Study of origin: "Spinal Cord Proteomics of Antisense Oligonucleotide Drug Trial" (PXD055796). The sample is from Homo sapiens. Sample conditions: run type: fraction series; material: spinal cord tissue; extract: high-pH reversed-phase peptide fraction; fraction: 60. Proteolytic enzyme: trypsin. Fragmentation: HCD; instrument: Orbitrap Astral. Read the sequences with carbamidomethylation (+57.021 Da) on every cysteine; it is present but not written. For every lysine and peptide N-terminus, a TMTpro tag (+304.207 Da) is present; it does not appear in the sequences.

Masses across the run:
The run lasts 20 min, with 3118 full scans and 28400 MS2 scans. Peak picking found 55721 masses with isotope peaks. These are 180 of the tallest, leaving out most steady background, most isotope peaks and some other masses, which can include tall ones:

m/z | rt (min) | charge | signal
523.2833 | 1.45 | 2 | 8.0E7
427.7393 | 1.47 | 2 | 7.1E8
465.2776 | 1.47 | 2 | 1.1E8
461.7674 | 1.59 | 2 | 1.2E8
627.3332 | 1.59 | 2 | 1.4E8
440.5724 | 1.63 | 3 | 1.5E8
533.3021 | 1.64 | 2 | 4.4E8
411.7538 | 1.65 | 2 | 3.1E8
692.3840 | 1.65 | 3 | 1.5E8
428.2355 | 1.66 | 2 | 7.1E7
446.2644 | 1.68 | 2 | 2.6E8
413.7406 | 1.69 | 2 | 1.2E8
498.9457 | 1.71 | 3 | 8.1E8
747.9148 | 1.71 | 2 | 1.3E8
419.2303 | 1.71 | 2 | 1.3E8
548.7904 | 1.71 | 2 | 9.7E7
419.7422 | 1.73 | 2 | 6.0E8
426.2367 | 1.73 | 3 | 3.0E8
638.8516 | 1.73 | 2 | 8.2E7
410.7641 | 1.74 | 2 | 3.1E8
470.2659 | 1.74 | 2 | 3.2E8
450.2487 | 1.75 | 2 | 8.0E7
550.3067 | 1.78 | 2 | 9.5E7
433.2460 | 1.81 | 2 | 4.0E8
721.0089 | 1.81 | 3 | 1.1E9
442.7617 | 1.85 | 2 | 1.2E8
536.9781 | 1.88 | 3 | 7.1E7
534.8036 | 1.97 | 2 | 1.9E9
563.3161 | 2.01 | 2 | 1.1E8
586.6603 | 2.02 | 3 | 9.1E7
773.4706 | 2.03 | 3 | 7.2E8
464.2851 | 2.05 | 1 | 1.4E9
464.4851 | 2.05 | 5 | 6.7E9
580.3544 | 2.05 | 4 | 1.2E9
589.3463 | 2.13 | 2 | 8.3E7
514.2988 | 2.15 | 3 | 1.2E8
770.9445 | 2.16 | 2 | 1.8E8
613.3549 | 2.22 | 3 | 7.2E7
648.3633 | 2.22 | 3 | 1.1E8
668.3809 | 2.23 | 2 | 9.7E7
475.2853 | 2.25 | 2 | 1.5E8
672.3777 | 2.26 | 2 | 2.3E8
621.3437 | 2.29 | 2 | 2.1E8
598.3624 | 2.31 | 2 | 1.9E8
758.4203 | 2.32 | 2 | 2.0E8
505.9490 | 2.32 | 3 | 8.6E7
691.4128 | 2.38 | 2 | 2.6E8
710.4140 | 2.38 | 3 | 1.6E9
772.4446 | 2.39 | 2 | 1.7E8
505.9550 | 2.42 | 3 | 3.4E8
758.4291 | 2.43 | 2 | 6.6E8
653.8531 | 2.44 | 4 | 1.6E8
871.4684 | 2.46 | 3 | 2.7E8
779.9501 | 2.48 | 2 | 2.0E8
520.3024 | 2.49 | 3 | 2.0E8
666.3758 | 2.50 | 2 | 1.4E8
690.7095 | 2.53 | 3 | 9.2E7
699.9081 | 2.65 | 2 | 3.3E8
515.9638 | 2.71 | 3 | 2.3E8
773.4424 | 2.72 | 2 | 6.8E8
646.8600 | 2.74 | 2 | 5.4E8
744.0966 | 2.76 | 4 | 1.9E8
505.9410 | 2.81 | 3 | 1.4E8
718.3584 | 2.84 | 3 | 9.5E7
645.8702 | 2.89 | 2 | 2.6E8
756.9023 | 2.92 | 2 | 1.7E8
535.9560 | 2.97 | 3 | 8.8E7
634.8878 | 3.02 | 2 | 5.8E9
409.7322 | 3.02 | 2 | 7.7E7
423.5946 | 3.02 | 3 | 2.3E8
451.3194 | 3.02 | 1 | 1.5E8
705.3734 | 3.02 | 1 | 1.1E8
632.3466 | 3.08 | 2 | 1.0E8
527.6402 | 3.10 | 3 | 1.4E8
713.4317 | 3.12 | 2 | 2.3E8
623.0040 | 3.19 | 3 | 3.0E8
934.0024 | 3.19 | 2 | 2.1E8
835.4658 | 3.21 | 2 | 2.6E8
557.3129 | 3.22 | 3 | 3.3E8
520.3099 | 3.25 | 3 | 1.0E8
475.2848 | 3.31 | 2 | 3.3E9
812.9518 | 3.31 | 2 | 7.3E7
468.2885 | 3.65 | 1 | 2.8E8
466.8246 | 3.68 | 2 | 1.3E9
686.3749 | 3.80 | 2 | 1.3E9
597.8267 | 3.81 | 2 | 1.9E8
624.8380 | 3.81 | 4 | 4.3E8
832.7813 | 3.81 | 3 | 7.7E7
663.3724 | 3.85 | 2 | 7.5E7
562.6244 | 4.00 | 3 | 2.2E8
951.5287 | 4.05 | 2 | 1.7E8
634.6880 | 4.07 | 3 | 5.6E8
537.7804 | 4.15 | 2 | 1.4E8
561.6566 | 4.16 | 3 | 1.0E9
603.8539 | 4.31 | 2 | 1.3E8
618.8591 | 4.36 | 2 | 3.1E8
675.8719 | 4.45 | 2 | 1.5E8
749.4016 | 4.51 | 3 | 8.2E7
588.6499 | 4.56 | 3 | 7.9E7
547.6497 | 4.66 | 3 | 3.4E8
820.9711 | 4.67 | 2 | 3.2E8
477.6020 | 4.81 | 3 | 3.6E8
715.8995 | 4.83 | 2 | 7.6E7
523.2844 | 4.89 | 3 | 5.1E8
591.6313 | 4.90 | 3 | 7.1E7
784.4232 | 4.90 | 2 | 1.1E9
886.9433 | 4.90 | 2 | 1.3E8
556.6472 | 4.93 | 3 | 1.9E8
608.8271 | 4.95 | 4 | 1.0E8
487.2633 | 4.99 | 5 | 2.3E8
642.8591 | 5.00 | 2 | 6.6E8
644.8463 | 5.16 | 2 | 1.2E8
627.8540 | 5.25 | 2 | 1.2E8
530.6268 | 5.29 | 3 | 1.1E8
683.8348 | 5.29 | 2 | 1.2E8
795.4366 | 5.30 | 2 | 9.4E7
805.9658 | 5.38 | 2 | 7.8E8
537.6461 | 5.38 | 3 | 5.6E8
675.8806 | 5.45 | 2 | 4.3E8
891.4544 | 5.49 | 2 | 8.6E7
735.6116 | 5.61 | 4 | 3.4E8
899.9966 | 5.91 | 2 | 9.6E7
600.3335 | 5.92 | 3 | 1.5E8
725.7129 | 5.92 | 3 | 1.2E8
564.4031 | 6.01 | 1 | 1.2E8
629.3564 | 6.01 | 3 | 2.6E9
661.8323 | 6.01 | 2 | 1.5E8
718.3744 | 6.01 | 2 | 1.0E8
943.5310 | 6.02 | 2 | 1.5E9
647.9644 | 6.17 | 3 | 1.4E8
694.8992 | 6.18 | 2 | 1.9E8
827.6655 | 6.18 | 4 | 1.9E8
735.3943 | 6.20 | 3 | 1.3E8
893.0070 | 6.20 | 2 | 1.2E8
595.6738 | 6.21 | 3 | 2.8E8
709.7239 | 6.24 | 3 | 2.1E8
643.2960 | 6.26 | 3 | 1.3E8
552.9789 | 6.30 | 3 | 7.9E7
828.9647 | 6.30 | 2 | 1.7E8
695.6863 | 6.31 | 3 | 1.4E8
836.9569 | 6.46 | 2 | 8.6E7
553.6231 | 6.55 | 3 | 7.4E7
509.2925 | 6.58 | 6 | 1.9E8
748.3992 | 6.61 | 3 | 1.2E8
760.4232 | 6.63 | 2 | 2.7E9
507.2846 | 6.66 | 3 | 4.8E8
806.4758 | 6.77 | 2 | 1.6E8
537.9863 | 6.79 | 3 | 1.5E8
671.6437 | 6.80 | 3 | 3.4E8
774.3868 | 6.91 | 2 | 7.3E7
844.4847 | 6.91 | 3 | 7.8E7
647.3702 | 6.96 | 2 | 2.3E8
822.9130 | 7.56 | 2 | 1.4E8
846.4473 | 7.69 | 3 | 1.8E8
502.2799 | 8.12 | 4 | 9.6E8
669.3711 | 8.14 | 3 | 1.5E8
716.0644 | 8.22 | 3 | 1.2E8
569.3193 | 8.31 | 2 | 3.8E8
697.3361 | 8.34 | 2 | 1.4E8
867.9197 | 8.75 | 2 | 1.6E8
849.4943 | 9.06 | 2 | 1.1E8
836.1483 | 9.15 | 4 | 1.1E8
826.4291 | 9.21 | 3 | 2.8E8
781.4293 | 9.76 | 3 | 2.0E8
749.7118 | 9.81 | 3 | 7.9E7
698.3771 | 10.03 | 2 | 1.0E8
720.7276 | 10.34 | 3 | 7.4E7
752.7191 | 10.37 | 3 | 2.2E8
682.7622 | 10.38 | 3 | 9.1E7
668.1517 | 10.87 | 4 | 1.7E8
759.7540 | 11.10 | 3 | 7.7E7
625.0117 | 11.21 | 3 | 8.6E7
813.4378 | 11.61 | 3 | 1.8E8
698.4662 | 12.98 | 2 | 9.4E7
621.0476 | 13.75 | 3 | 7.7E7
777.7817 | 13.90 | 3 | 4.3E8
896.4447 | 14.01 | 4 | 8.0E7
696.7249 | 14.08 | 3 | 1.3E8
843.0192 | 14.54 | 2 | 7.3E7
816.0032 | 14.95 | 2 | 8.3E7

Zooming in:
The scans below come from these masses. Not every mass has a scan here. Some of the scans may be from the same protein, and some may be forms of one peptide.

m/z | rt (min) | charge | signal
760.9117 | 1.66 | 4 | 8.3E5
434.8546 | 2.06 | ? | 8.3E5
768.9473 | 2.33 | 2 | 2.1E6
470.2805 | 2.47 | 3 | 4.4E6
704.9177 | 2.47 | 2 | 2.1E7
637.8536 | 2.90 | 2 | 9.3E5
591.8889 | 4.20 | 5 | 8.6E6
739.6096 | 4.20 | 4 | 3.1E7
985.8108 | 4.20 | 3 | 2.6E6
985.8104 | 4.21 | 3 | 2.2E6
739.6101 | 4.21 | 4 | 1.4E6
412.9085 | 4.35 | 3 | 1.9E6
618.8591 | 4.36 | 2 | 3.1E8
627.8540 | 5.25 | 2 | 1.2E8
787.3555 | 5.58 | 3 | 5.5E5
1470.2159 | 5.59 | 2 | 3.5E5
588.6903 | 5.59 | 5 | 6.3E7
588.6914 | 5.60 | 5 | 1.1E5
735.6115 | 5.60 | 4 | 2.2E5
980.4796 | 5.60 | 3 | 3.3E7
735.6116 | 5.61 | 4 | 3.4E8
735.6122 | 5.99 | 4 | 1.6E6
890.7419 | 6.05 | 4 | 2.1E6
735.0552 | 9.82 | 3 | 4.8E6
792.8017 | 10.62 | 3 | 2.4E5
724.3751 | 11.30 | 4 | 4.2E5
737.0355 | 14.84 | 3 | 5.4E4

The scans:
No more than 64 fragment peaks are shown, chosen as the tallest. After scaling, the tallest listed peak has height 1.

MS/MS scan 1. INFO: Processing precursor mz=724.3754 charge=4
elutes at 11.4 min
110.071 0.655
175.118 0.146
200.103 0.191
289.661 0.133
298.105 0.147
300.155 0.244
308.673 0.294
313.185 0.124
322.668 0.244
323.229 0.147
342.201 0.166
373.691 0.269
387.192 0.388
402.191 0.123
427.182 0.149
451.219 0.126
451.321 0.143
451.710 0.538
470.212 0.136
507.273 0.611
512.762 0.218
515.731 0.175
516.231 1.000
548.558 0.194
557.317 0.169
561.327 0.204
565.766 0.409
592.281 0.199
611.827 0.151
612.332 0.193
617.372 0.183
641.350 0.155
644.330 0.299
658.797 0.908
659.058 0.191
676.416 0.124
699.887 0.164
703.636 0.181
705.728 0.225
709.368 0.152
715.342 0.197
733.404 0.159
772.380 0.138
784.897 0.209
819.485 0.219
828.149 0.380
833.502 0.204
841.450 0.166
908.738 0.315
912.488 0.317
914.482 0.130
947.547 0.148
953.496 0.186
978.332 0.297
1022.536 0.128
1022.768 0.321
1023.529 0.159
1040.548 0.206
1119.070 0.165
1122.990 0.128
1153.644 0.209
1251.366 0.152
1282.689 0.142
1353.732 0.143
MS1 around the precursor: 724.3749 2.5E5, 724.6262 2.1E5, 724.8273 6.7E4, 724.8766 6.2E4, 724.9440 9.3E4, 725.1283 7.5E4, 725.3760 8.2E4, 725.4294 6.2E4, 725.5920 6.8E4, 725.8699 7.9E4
Shortlist:
- SN[Deamidated]HEEEVADLLAQIQASHITVER (prob. 98%)
Protein: Neurofilament medium polypeptide (NEFM, P07197)
Assigned peaks: 175.118: y1 | 841.450: y7 | 912.488: y8 | 1040.548: y9 | 1153.644: y10 | 641.350: y11++ | 733.404: y13++ | 507.273: b2 | 644.330: b3 | 322.668: b3++ | 387.192: b4++ | 451.710: b5++ | 516.231: b6++ | 565.766: b7++ | 658.797: b9++ | 715.342: b10++ | 1022.536: y9-H2O | 1023.529: y9-NH3 | 592.281: b8-H2O++ | 200.103: AQ internal | 300.155: EVA internal | 313.185: LAQ internal | 342.201: DLL internal | 110.071: imm H

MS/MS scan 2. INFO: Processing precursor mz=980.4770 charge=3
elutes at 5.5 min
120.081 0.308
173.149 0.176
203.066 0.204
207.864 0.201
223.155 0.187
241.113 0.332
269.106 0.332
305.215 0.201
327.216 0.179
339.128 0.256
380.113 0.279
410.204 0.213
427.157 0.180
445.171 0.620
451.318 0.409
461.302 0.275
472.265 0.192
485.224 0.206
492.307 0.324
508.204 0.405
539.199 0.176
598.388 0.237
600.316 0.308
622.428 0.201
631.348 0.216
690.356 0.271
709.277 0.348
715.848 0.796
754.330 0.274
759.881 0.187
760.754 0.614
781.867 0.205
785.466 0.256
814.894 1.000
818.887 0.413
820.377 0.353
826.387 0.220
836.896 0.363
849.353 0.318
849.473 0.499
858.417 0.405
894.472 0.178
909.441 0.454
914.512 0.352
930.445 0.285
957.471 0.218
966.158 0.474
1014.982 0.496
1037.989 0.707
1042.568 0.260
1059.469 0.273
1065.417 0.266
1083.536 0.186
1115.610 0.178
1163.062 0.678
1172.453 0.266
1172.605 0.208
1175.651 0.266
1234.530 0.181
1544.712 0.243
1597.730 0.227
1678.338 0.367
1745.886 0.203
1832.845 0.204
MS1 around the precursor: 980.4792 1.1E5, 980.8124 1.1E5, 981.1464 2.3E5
Shortlist:
- SQLESHSDQNMHQAEEWFK (prob. 90%)
Protein: Neurofilament medium polypeptide (NEFM, P07197)
Assigned peaks: 451.318: y1 | 598.388: y2 | 1042.568: y5 | 849.473: b5 | 715.848: b10++ | 1544.712: b11-NH3 | 492.307: a2 | 120.081: imm F | 305.215: cleaved tag

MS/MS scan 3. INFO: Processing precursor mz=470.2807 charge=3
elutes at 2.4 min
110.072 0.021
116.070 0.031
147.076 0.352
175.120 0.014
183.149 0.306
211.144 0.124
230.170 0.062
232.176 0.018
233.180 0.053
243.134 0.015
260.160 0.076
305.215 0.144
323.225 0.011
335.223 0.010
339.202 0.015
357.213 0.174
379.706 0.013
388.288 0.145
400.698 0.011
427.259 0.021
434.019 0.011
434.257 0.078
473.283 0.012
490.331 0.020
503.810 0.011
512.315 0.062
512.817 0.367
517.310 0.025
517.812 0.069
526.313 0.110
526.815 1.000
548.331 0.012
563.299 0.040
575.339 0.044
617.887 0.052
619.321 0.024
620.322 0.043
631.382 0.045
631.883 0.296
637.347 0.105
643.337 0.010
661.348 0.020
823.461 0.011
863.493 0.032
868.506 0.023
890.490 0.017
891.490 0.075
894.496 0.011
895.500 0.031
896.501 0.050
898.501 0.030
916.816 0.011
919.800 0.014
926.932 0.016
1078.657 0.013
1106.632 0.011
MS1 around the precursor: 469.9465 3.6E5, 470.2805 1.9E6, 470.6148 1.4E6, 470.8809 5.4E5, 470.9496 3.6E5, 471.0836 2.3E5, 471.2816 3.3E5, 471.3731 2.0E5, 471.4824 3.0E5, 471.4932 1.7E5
Shortlist:
- EEGKPLQ (prob. 99%)
Protein: Neurofilament medium polypeptide (NEFM, P07197)
Assigned peaks: 147.076: y1 | 260.160: y2 | 357.213: y3 | 434.257: b1 | 563.299: b2 | 620.322: b3 | 526.815: b4++ | 575.339: b5++ | 631.883: b6++ | 243.134: y2-NH3 | 339.202: y3-H2O | 517.812: b4-H2O++ | 183.149: PL-CO internal | 211.144: PL internal | 490.331: GK internal | 305.215: cleaved tag

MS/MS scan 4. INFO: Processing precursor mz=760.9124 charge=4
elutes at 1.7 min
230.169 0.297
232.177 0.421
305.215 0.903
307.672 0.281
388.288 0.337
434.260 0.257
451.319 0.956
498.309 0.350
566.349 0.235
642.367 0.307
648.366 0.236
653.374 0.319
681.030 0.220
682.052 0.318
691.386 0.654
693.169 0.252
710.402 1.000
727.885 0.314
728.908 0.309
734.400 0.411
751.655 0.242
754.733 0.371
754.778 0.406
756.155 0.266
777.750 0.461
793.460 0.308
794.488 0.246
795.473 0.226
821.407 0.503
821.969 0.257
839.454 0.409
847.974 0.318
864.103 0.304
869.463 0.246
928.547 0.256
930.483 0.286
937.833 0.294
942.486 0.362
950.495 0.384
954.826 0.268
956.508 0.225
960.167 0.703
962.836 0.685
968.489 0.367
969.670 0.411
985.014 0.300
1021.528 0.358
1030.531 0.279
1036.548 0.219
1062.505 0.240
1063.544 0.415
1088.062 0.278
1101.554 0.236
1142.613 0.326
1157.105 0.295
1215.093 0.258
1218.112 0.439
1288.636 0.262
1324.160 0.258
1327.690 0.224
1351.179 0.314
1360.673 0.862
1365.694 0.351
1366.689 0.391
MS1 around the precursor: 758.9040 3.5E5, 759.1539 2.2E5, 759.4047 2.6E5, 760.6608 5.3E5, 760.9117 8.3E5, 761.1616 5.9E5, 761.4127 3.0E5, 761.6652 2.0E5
Shortlist:
- EKEKAGGEGGSEEEGSDK isolated at M+1 (prob. 99%)
Protein: Neurofilament medium polypeptide (NEFM, P07197)
Assigned peaks: 451.319: y1 | 566.349: y2 | 653.374: y3 | 710.402: y4 | 839.454: y5 | 968.489: y6 | 869.463: y17+++ | 434.260: b1 | 498.309: b3++ | 928.547: b10++ | 648.366: b11+++ | 691.386: b12+++ | 734.400: b13+++ | 1157.105: b14-NH3++ | 756.155: precursor-H2O++++ | 305.215: cleaved tag

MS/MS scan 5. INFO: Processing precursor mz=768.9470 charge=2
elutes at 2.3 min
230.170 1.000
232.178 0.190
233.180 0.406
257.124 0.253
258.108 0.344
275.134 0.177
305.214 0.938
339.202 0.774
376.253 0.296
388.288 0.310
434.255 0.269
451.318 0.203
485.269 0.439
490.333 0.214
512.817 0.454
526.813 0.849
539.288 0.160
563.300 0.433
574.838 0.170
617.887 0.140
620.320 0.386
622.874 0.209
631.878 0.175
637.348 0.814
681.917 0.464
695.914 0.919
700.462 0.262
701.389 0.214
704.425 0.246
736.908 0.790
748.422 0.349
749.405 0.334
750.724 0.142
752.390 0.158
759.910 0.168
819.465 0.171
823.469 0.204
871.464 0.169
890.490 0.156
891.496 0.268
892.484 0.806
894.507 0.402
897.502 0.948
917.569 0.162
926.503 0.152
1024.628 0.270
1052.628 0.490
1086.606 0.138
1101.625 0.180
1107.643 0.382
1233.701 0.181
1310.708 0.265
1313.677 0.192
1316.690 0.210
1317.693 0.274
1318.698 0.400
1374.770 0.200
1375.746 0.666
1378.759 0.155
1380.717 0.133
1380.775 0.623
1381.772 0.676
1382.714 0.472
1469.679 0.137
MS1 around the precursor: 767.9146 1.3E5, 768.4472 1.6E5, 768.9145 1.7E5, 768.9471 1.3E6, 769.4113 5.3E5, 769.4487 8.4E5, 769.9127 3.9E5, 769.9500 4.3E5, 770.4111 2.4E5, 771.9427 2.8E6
Against scan 3, this peptide measures about 128.06 Da heavier. Recurring here: scan 3's b1, b2, b3, b4++ and b6++. Moved by the same mass: scan 3's y1 to 275.134 (y2 here), y3 to 485.269 (y4 here).
Shortlist:
- EEGKPLQQ (prob. 98%)
Protein: Neurofilament medium polypeptide (NEFM, P07197)
Assigned peaks: 275.134: y2 | 485.269: y4 | 917.569: y5 | 434.255: b1 | 563.300: b2 | 620.320: b3 | 1052.628: b4 | 526.813: b4++ | 631.878: b6++ | 695.914: b7++ | 257.124: y2-H2O | 258.108: y2-NH3 | 1086.606: y7-NH3 | 622.874: b6-H2O++ | 1024.628: a4 | 339.202: PLQ internal | 700.462: GKPL internal | 305.214: cleaved tag

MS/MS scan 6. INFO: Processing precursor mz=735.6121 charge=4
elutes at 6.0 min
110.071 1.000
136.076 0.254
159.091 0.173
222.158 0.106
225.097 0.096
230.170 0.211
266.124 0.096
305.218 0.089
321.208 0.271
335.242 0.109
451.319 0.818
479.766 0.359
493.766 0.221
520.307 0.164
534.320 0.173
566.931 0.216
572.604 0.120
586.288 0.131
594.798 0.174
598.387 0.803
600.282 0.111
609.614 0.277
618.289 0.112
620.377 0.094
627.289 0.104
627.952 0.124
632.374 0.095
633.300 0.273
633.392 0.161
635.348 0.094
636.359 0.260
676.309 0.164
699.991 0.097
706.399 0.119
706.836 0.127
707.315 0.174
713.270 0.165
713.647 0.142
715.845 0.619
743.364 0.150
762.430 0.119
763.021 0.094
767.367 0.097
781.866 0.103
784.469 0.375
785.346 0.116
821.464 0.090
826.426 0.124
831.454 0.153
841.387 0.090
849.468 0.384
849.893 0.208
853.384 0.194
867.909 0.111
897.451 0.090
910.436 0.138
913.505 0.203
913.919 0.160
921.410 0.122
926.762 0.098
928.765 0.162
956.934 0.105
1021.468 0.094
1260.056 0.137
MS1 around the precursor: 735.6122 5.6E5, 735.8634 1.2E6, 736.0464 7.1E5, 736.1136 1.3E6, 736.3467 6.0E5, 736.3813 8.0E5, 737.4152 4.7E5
Same neutral mass as scan 2, at another charge. Recurring here: scan 2's b5, b10++, y1 and y2.
Shortlist:
- SQLESHSDQNMHQAEEWFK (prob. 99%)
Protein: Neurofilament medium polypeptide (NEFM, P07197)
Assigned peaks: 451.319: y1 | 598.387: y2 | 784.469: y3 | 913.505: y4 | 520.307: b2 | 633.392: b3 | 762.430: b4 | 849.468: b5 | 493.766: b6++ | 594.798: b8++ | 715.845: b10++ | 849.893: b12++ | 566.931: b12+++ | 913.919: b13++ | 609.614: b13+++ | 633.300: b14+++ | 676.309: b15+++ | 867.909: y11-NH3++ | 831.454: b5-H2O | 586.288: b8-NH3++ | 706.836: b10-H2O++ | 841.387: b12-NH3++ | 821.464: a5 | 225.097: SH internal | 266.124: HQ internal | 110.071: imm H | 159.091: imm W

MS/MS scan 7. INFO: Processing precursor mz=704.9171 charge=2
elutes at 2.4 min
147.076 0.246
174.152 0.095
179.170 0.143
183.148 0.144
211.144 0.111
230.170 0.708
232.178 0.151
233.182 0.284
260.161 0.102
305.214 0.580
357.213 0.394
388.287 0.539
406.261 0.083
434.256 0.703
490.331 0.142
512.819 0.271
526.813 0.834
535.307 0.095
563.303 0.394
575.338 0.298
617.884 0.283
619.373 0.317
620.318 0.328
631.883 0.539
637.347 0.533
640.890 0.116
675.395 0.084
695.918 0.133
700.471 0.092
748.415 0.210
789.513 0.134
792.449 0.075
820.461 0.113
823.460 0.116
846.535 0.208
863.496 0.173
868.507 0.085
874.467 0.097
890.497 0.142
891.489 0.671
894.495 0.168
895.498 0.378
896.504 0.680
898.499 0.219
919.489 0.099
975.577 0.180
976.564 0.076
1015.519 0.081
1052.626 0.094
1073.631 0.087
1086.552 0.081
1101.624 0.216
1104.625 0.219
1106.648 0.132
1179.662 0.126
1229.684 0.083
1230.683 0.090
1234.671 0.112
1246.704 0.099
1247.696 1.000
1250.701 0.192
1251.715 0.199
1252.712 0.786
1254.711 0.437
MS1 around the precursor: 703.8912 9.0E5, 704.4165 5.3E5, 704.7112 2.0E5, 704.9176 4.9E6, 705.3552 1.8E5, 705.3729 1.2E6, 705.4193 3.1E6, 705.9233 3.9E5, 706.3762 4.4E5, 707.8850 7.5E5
The same neutral mass as scan 3, at another charge and at about the same time. Recurring here: that scan's b2, b3, b4++, b5++, b6++, y1, y2 and y3.
Shortlist:
- EEGKPLQ (prob. 98%)
Protein: Neurofilament medium polypeptide (NEFM, P07197)
Assigned peaks: 147.076: y1 | 260.161: y2 | 357.213: y3 | 789.513: y4 | 846.535: y5 | 975.577: y6 | 434.256: b1 | 563.303: b2 | 620.318: b3 | 1052.626: b4 | 526.813: b4++ | 575.338: b5++ | 631.883: b6++ | 406.261: a1 | 535.307: a2 | 695.918: precursor-H2O++ | 619.373: EGK internal | 700.471: GKPL internal | 305.214: cleaved tag

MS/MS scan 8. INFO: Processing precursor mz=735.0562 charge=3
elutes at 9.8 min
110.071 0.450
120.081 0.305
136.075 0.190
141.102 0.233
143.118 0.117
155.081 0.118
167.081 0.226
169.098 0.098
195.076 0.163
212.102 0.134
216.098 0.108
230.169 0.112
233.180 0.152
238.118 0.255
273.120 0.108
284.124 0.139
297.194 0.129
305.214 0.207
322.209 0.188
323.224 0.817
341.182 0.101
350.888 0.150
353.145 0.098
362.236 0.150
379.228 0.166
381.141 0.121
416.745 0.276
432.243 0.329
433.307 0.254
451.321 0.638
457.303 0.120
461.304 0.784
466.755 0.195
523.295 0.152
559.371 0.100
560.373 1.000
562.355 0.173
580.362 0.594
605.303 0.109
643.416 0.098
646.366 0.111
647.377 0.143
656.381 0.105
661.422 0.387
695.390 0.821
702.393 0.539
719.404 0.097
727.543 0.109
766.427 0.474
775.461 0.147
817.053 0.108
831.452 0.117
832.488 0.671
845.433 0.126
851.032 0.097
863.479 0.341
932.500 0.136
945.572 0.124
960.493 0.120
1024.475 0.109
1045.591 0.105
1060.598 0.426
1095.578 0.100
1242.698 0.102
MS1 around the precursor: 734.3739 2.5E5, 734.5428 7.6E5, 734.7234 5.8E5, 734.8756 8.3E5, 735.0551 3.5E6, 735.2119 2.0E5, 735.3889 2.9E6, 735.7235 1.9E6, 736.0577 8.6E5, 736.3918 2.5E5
Shortlist:
- GVVTNGLDLS[Phospho]PADEK (prob. 99%)
Protein: Neurofilament medium polypeptide (NEFM, P07197)
Assigned peaks: 451.321: y1 | 580.362: y2 | 695.390: y3 | 766.427: y4 | 863.479: y5 | 432.243: y5++ | 362.236: b1 | 461.304: b2 | 560.373: b3 | 661.422: b4 | 775.461: b5 | 832.488: b6 | 945.572: b7 | 1060.598: b8 | 562.355: y2-H2O | 932.500: y6-H3PO4 | 466.755: y6-H3PO4++ | 1045.591: y7-H3PO4 | 523.295: y7-H3PO4++ | 643.416: b4-H2O | 1242.698: b10-H3PO4 | 433.307: a2 | 702.393: precursor-H3PO4+++ | 141.102: PA-CO internal | 169.098: PA internal | 216.098: TN internal | 273.120: TNG internal | 284.124: PAD internal | 305.214: cleaved tag

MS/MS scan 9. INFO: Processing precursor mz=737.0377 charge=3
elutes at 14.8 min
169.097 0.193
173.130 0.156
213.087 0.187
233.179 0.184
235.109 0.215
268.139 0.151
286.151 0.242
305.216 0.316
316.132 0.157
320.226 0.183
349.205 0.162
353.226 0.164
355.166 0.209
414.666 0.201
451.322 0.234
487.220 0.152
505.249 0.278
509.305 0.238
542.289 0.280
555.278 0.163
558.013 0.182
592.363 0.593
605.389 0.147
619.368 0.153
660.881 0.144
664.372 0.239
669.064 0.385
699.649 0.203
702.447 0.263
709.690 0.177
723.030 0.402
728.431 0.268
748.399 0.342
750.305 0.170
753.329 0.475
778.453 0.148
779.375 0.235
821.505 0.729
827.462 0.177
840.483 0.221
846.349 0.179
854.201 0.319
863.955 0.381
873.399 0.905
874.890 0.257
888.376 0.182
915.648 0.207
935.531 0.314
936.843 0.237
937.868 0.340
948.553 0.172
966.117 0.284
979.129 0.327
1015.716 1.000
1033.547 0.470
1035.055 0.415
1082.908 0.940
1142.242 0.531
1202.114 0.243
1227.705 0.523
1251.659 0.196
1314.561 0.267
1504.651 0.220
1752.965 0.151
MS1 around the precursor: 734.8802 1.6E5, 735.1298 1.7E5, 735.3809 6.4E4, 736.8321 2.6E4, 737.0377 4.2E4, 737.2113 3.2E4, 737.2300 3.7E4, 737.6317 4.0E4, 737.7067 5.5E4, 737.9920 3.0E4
Shortlist: no peptide assigned

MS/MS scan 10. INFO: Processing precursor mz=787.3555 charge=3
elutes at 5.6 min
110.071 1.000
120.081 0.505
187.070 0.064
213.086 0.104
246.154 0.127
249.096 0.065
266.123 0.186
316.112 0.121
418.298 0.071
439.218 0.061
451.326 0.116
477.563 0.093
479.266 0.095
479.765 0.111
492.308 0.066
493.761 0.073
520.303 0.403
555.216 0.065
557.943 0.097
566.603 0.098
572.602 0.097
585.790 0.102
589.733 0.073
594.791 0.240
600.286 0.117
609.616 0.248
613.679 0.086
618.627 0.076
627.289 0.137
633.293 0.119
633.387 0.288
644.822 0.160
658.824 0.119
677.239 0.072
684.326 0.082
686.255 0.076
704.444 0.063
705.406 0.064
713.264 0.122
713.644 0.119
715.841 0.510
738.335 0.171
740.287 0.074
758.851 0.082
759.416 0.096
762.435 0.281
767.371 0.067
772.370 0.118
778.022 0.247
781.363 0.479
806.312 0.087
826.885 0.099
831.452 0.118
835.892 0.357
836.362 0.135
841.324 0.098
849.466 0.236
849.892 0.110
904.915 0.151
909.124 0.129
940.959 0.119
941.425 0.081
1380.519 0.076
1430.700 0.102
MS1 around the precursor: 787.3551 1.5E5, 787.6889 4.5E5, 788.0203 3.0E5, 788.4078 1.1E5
Compared with scan 6, the neutral mass is about 579.37 Da lighter. Shared peaks include scan 6's b2, b3, b4, b5, b6++, b8++, b10++ and b12++.
Shortlist:
- SQLESHSDQNMHQAEEW (prob. 99%)
Protein: Neurofilament medium polypeptide (NEFM, P07197)
Assigned peaks: 520.303: b2 | 633.387: b3 | 762.435: b4 | 849.466: b5 | 493.761: b6++ | 594.791: b8++ | 658.824: b9++ | 1430.700: b10 | 715.841: b10++ | 781.363: b11++ | 849.892: b12++ | 831.452: b5-H2O | 585.790: b8-H2O++ | 772.370: b11-H2O++ | 904.915: b13-H2O++ | 492.308: a2 | 266.123: HQ internal | 110.071: imm H

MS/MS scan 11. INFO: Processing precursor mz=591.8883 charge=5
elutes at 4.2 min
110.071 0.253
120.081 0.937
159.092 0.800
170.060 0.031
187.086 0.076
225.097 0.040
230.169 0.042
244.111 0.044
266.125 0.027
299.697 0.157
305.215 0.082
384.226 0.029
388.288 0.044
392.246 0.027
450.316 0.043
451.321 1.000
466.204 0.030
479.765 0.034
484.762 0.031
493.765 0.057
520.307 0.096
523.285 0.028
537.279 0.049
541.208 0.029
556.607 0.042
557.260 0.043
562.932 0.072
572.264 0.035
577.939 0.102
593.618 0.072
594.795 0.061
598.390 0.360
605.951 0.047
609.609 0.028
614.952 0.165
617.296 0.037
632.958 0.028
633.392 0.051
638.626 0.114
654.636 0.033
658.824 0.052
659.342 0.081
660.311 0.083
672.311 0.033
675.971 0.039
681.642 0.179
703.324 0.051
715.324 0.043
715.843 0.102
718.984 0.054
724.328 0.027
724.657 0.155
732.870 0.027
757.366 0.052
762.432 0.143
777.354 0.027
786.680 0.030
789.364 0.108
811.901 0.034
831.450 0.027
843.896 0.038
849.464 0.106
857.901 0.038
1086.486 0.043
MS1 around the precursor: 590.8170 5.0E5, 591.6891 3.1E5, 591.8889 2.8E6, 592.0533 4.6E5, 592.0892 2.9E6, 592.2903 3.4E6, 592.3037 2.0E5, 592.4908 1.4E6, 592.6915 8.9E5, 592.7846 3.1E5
Against scan 6, this peptide measures about 15.99 Da heavier. The peaks in common include that scan's b3, b4, b5, b6++, b8++, b10++, y1 and y2. Moved by the same mass, divided by the ion's charge: that scan's b12++ to 857.901, b12+++ to 572.264, b13+++ to 614.952, b14+++ to 638.626, b15+++ to 681.642.
Shortlist:
- SQLESHSDQNM[Oxidation]HQAEEWFK (prob. 99%)
Protein: Neurofilament medium polypeptide (NEFM, P07197)
Assigned peaks: 451.321: y1 | 598.390: y2 | 299.697: y2++ | 392.246: b1 | 520.307: b2 | 633.392: b3 | 762.432: b4 | 849.464: b5 | 493.765: b6++ | 537.279: b7++ | 594.795: b8++ | 658.824: b9++ | 715.843: b10++ | 789.364: b11++ | 857.901: b12++ | 572.264: b12+++ | 614.952: b13+++ | 638.626: b14+++ | 681.642: b15+++ | 1086.486: b16++ | 724.657: b16+++ | 786.680: b17+++ | 384.226: y3-NH3++ | 831.450: b5-H2O | 484.762: b6-H2O++ | 225.097: SH internal | 266.125: HQ internal | 466.204: HQAE internal | 110.071: imm H | 120.081: imm F | 159.092: imm W | 305.215: cleaved tag

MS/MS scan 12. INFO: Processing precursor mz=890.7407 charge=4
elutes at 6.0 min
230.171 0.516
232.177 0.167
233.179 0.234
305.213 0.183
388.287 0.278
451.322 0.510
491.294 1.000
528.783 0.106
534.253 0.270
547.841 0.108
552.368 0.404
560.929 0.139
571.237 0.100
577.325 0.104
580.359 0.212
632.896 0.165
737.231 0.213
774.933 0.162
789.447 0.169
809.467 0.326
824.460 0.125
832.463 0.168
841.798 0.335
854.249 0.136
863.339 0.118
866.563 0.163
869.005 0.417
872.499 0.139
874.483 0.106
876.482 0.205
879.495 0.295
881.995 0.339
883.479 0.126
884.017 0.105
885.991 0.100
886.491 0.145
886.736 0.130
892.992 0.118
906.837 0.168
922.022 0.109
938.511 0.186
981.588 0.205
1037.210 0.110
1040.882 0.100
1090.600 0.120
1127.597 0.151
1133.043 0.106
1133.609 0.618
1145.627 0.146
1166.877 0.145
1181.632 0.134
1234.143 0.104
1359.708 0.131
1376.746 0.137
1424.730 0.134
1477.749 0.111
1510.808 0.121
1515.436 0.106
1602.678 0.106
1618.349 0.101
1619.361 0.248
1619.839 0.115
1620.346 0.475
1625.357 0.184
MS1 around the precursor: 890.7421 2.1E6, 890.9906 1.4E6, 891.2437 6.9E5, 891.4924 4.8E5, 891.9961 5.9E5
Shortlist:
- KEDIAVN[Ammonia-loss]GEVEGKEEVEQETK (prob. 65%)
Protein: Neurofilament medium polypeptide (NEFM, P07197), if the peptide is right
Assigned peaks: 451.322: y1 | 552.368: y2 | 809.467: y4 | 938.511: y5 | 892.992: y10++ | 866.563: b2 | 981.588: b3 | 491.294: b3++ | 547.841: b4++ | 632.896: b6++ | 841.798: b15+++ | 1037.210: b20+++ | 879.495: b11-H2O++ | 886.491: precursor-NH3++++ | 305.213: cleaved tag | 886.736: precursor-NH3++++ 13C

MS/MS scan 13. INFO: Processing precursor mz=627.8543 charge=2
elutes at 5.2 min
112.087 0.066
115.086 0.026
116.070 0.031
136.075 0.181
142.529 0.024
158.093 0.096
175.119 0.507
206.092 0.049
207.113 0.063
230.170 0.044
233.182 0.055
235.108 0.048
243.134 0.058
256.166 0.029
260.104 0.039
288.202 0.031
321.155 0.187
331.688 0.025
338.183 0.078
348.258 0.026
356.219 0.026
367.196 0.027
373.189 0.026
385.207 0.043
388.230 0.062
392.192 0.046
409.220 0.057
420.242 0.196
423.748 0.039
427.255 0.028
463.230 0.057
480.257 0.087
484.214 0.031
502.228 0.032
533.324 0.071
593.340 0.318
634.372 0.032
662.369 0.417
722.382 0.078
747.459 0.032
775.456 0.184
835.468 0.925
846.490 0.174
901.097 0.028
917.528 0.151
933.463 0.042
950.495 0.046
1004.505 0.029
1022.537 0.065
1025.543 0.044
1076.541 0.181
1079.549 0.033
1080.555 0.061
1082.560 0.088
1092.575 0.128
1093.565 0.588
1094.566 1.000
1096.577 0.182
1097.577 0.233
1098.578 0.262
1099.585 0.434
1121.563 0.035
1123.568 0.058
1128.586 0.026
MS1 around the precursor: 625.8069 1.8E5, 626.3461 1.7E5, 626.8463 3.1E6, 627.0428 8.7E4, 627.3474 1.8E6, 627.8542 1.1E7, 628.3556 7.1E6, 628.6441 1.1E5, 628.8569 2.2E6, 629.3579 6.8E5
Shortlist:
- DIEIAAYR (prob. 99%)
Protein: Neurofilament medium polypeptide (NEFM, P07197) (or a close relative)
Assigned peaks: 175.119: y1 | 338.183: y2 | 409.220: y3 | 480.257: y4 | 593.340: y5 | 722.382: y6 | 835.468: y7 | 420.242: b1 | 533.324: b2 | 662.369: b3 | 775.456: b4 | 846.490: b5 | 917.528: b6 | 158.093: y1-NH3 | 321.155: y2-NH3 | 392.192: y3-NH3 | 463.230: y4-NH3 | 634.372: a3 | 747.459: a4 | 207.113: AY-CO internal | 235.108: AY internal | 243.134: IE internal | 256.166: IAA internal | 356.219: IEI internal | 385.207: EIAA internal | 427.255: IEIA internal | 112.087: imm R-NH3 | 136.075: imm Y

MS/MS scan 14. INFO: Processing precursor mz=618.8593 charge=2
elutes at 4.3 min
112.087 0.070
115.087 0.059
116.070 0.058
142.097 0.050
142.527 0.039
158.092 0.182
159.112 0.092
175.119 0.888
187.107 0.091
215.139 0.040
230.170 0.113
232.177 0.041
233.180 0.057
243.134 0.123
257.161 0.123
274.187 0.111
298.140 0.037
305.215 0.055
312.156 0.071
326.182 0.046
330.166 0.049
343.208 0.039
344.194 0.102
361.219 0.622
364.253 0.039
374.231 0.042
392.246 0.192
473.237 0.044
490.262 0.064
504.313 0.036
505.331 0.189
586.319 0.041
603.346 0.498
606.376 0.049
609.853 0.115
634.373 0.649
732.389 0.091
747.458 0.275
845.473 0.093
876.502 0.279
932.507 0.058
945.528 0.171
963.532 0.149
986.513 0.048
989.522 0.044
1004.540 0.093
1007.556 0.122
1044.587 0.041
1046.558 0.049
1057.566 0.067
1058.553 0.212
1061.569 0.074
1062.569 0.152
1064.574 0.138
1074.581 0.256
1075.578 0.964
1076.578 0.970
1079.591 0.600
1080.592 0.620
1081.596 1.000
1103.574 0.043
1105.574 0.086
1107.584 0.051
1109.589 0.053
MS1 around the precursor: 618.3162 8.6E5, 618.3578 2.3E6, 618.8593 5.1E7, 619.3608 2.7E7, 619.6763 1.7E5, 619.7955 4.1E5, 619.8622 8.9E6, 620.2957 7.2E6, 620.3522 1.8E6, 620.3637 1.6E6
Shortlist:
- SIELESVR (prob. 99%)
Protein: Neurofilament medium polypeptide (NEFM, P07197)
Assigned peaks: 175.119: y1 | 274.187: y2 | 361.219: y3 | 490.262: y4 | 603.346: y5 | 732.389: y6 | 845.473: y7 | 392.246: b1 | 505.331: b2 | 634.373: b3 | 747.458: b4 | 876.502: b5 | 963.532: b6 | 158.092: y1-NH3 | 257.161: y2-NH3 | 343.208: y3-H2O | 344.194: y3-NH3 | 473.237: y4-NH3 | 586.319: y5-NH3 | 945.528: b6-H2O | 1044.587: b7-H2O | 364.253: a1 | 606.376: a3 | 609.853: precursor-H2O++ | 159.112: SV-CO internal | 187.107: SV internal | 215.139: IE-CO internal | 243.134: IE internal | 312.156: LES-H2O internal | 330.166: LES internal | 112.087: imm R-NH3 | 305.215: cleaved tag

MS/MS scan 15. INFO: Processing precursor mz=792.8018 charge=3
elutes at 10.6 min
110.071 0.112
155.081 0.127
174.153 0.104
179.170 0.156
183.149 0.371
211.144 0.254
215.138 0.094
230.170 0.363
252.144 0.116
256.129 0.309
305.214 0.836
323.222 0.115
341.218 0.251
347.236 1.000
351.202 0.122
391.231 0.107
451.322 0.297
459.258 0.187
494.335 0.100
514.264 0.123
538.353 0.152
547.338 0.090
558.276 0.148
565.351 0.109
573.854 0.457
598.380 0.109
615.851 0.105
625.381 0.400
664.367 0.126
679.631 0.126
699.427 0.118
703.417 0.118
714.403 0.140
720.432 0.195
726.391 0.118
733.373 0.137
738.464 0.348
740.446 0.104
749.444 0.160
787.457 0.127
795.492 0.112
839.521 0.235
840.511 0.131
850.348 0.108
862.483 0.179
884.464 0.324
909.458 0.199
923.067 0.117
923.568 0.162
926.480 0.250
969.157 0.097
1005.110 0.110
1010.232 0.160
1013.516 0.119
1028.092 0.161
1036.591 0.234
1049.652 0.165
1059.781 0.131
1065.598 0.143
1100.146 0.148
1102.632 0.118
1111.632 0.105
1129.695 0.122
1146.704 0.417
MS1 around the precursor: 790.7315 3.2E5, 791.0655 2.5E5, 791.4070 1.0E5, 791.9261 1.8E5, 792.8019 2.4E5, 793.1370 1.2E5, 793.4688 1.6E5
Shortlist:
- TGPLYTHRPPITISSK (prob. 99%)
Protein: Neurofilament medium polypeptide (NEFM, P07197)
Assigned peaks: 451.322: y1 | 538.353: y2 | 625.381: y3 | 738.464: y4 | 839.521: y5 | 1049.652: y7 | 1146.704: y8 | 573.854: y8++ | 720.432: y10++ | 615.851: b8++ | 664.367: b9++ | 1129.695: y8-NH3 | 565.351: y8-NH3++ | 558.276: YTHR internal | 110.071: imm H | 305.214: cleaved tag

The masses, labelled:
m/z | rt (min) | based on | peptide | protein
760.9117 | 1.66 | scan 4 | EKEKAGGEGGSEEEGSDK isolated at M+1 | NEFM
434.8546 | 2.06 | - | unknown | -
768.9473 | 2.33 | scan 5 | EEGKPLQQ | NEFM
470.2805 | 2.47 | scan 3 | EEGKPLQ | NEFM
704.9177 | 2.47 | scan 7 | EEGKPLQ | NEFM
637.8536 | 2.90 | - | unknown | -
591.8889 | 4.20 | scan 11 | SQLESHSDQNM[Oxidation]HQAEEWFK | NEFM
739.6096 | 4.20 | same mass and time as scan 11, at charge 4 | SQLESHSDQNM[Oxidation]HQAEEWFK | NEFM
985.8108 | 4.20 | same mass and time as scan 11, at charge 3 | SQLESHSDQNM[Oxidation]HQAEEWFK | NEFM
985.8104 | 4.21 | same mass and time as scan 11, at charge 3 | SQLESHSDQNM[Oxidation]HQAEEWFK | NEFM
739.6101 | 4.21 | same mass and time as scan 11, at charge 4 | SQLESHSDQNM[Oxidation]HQAEEWFK | NEFM
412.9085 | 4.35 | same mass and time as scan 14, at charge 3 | SIELESVR | NEFM
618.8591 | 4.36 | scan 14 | SIELESVR | NEFM
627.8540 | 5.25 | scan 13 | DIEIAAYR | NEFM (or a close relative)
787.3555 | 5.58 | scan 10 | SQLESHSDQNMHQAEEW | NEFM
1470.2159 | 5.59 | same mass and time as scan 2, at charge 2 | SQLESHSDQNMHQAEEWFK | NEFM
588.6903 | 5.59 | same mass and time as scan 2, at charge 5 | SQLESHSDQNMHQAEEWFK | NEFM
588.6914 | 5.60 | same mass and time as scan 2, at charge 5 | SQLESHSDQNMHQAEEWFK | NEFM
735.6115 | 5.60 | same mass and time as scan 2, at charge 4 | SQLESHSDQNMHQAEEWFK | NEFM
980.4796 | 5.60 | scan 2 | SQLESHSDQNMHQAEEWFK | NEFM
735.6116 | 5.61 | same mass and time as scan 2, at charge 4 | SQLESHSDQNMHQAEEWFK | NEFM
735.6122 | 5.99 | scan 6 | SQLESHSDQNMHQAEEWFK | NEFM
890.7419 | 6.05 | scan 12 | KEDIAVN[Ammonia-loss]GEVEGKEEVEQETK (uncertain) | NEFM, if the peptide is right
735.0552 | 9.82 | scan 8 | GVVTNGLDLS[Phospho]PADEK | NEFM
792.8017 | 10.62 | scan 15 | TGPLYTHRPPITISSK | NEFM
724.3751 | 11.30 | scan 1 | SN[Deamidated]HEEEVADLLAQIQASHITVER | NEFM
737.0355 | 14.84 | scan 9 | unknown | -

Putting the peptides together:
- Scans 1, 2, 3, 4, 5, 6, 7, 8, 10, 11, 13, 14 and 15: 10 peptides of Neurofilament medium polypeptide (NEFM, P07197). These scans cover residues 236-258, 275-293, 328-335, 395-402, 420-435, 763-770, 773-790 and 828-842 of its 916 residues. 1 of the peptides could also come from a close relative. Scan 12 may belong here too.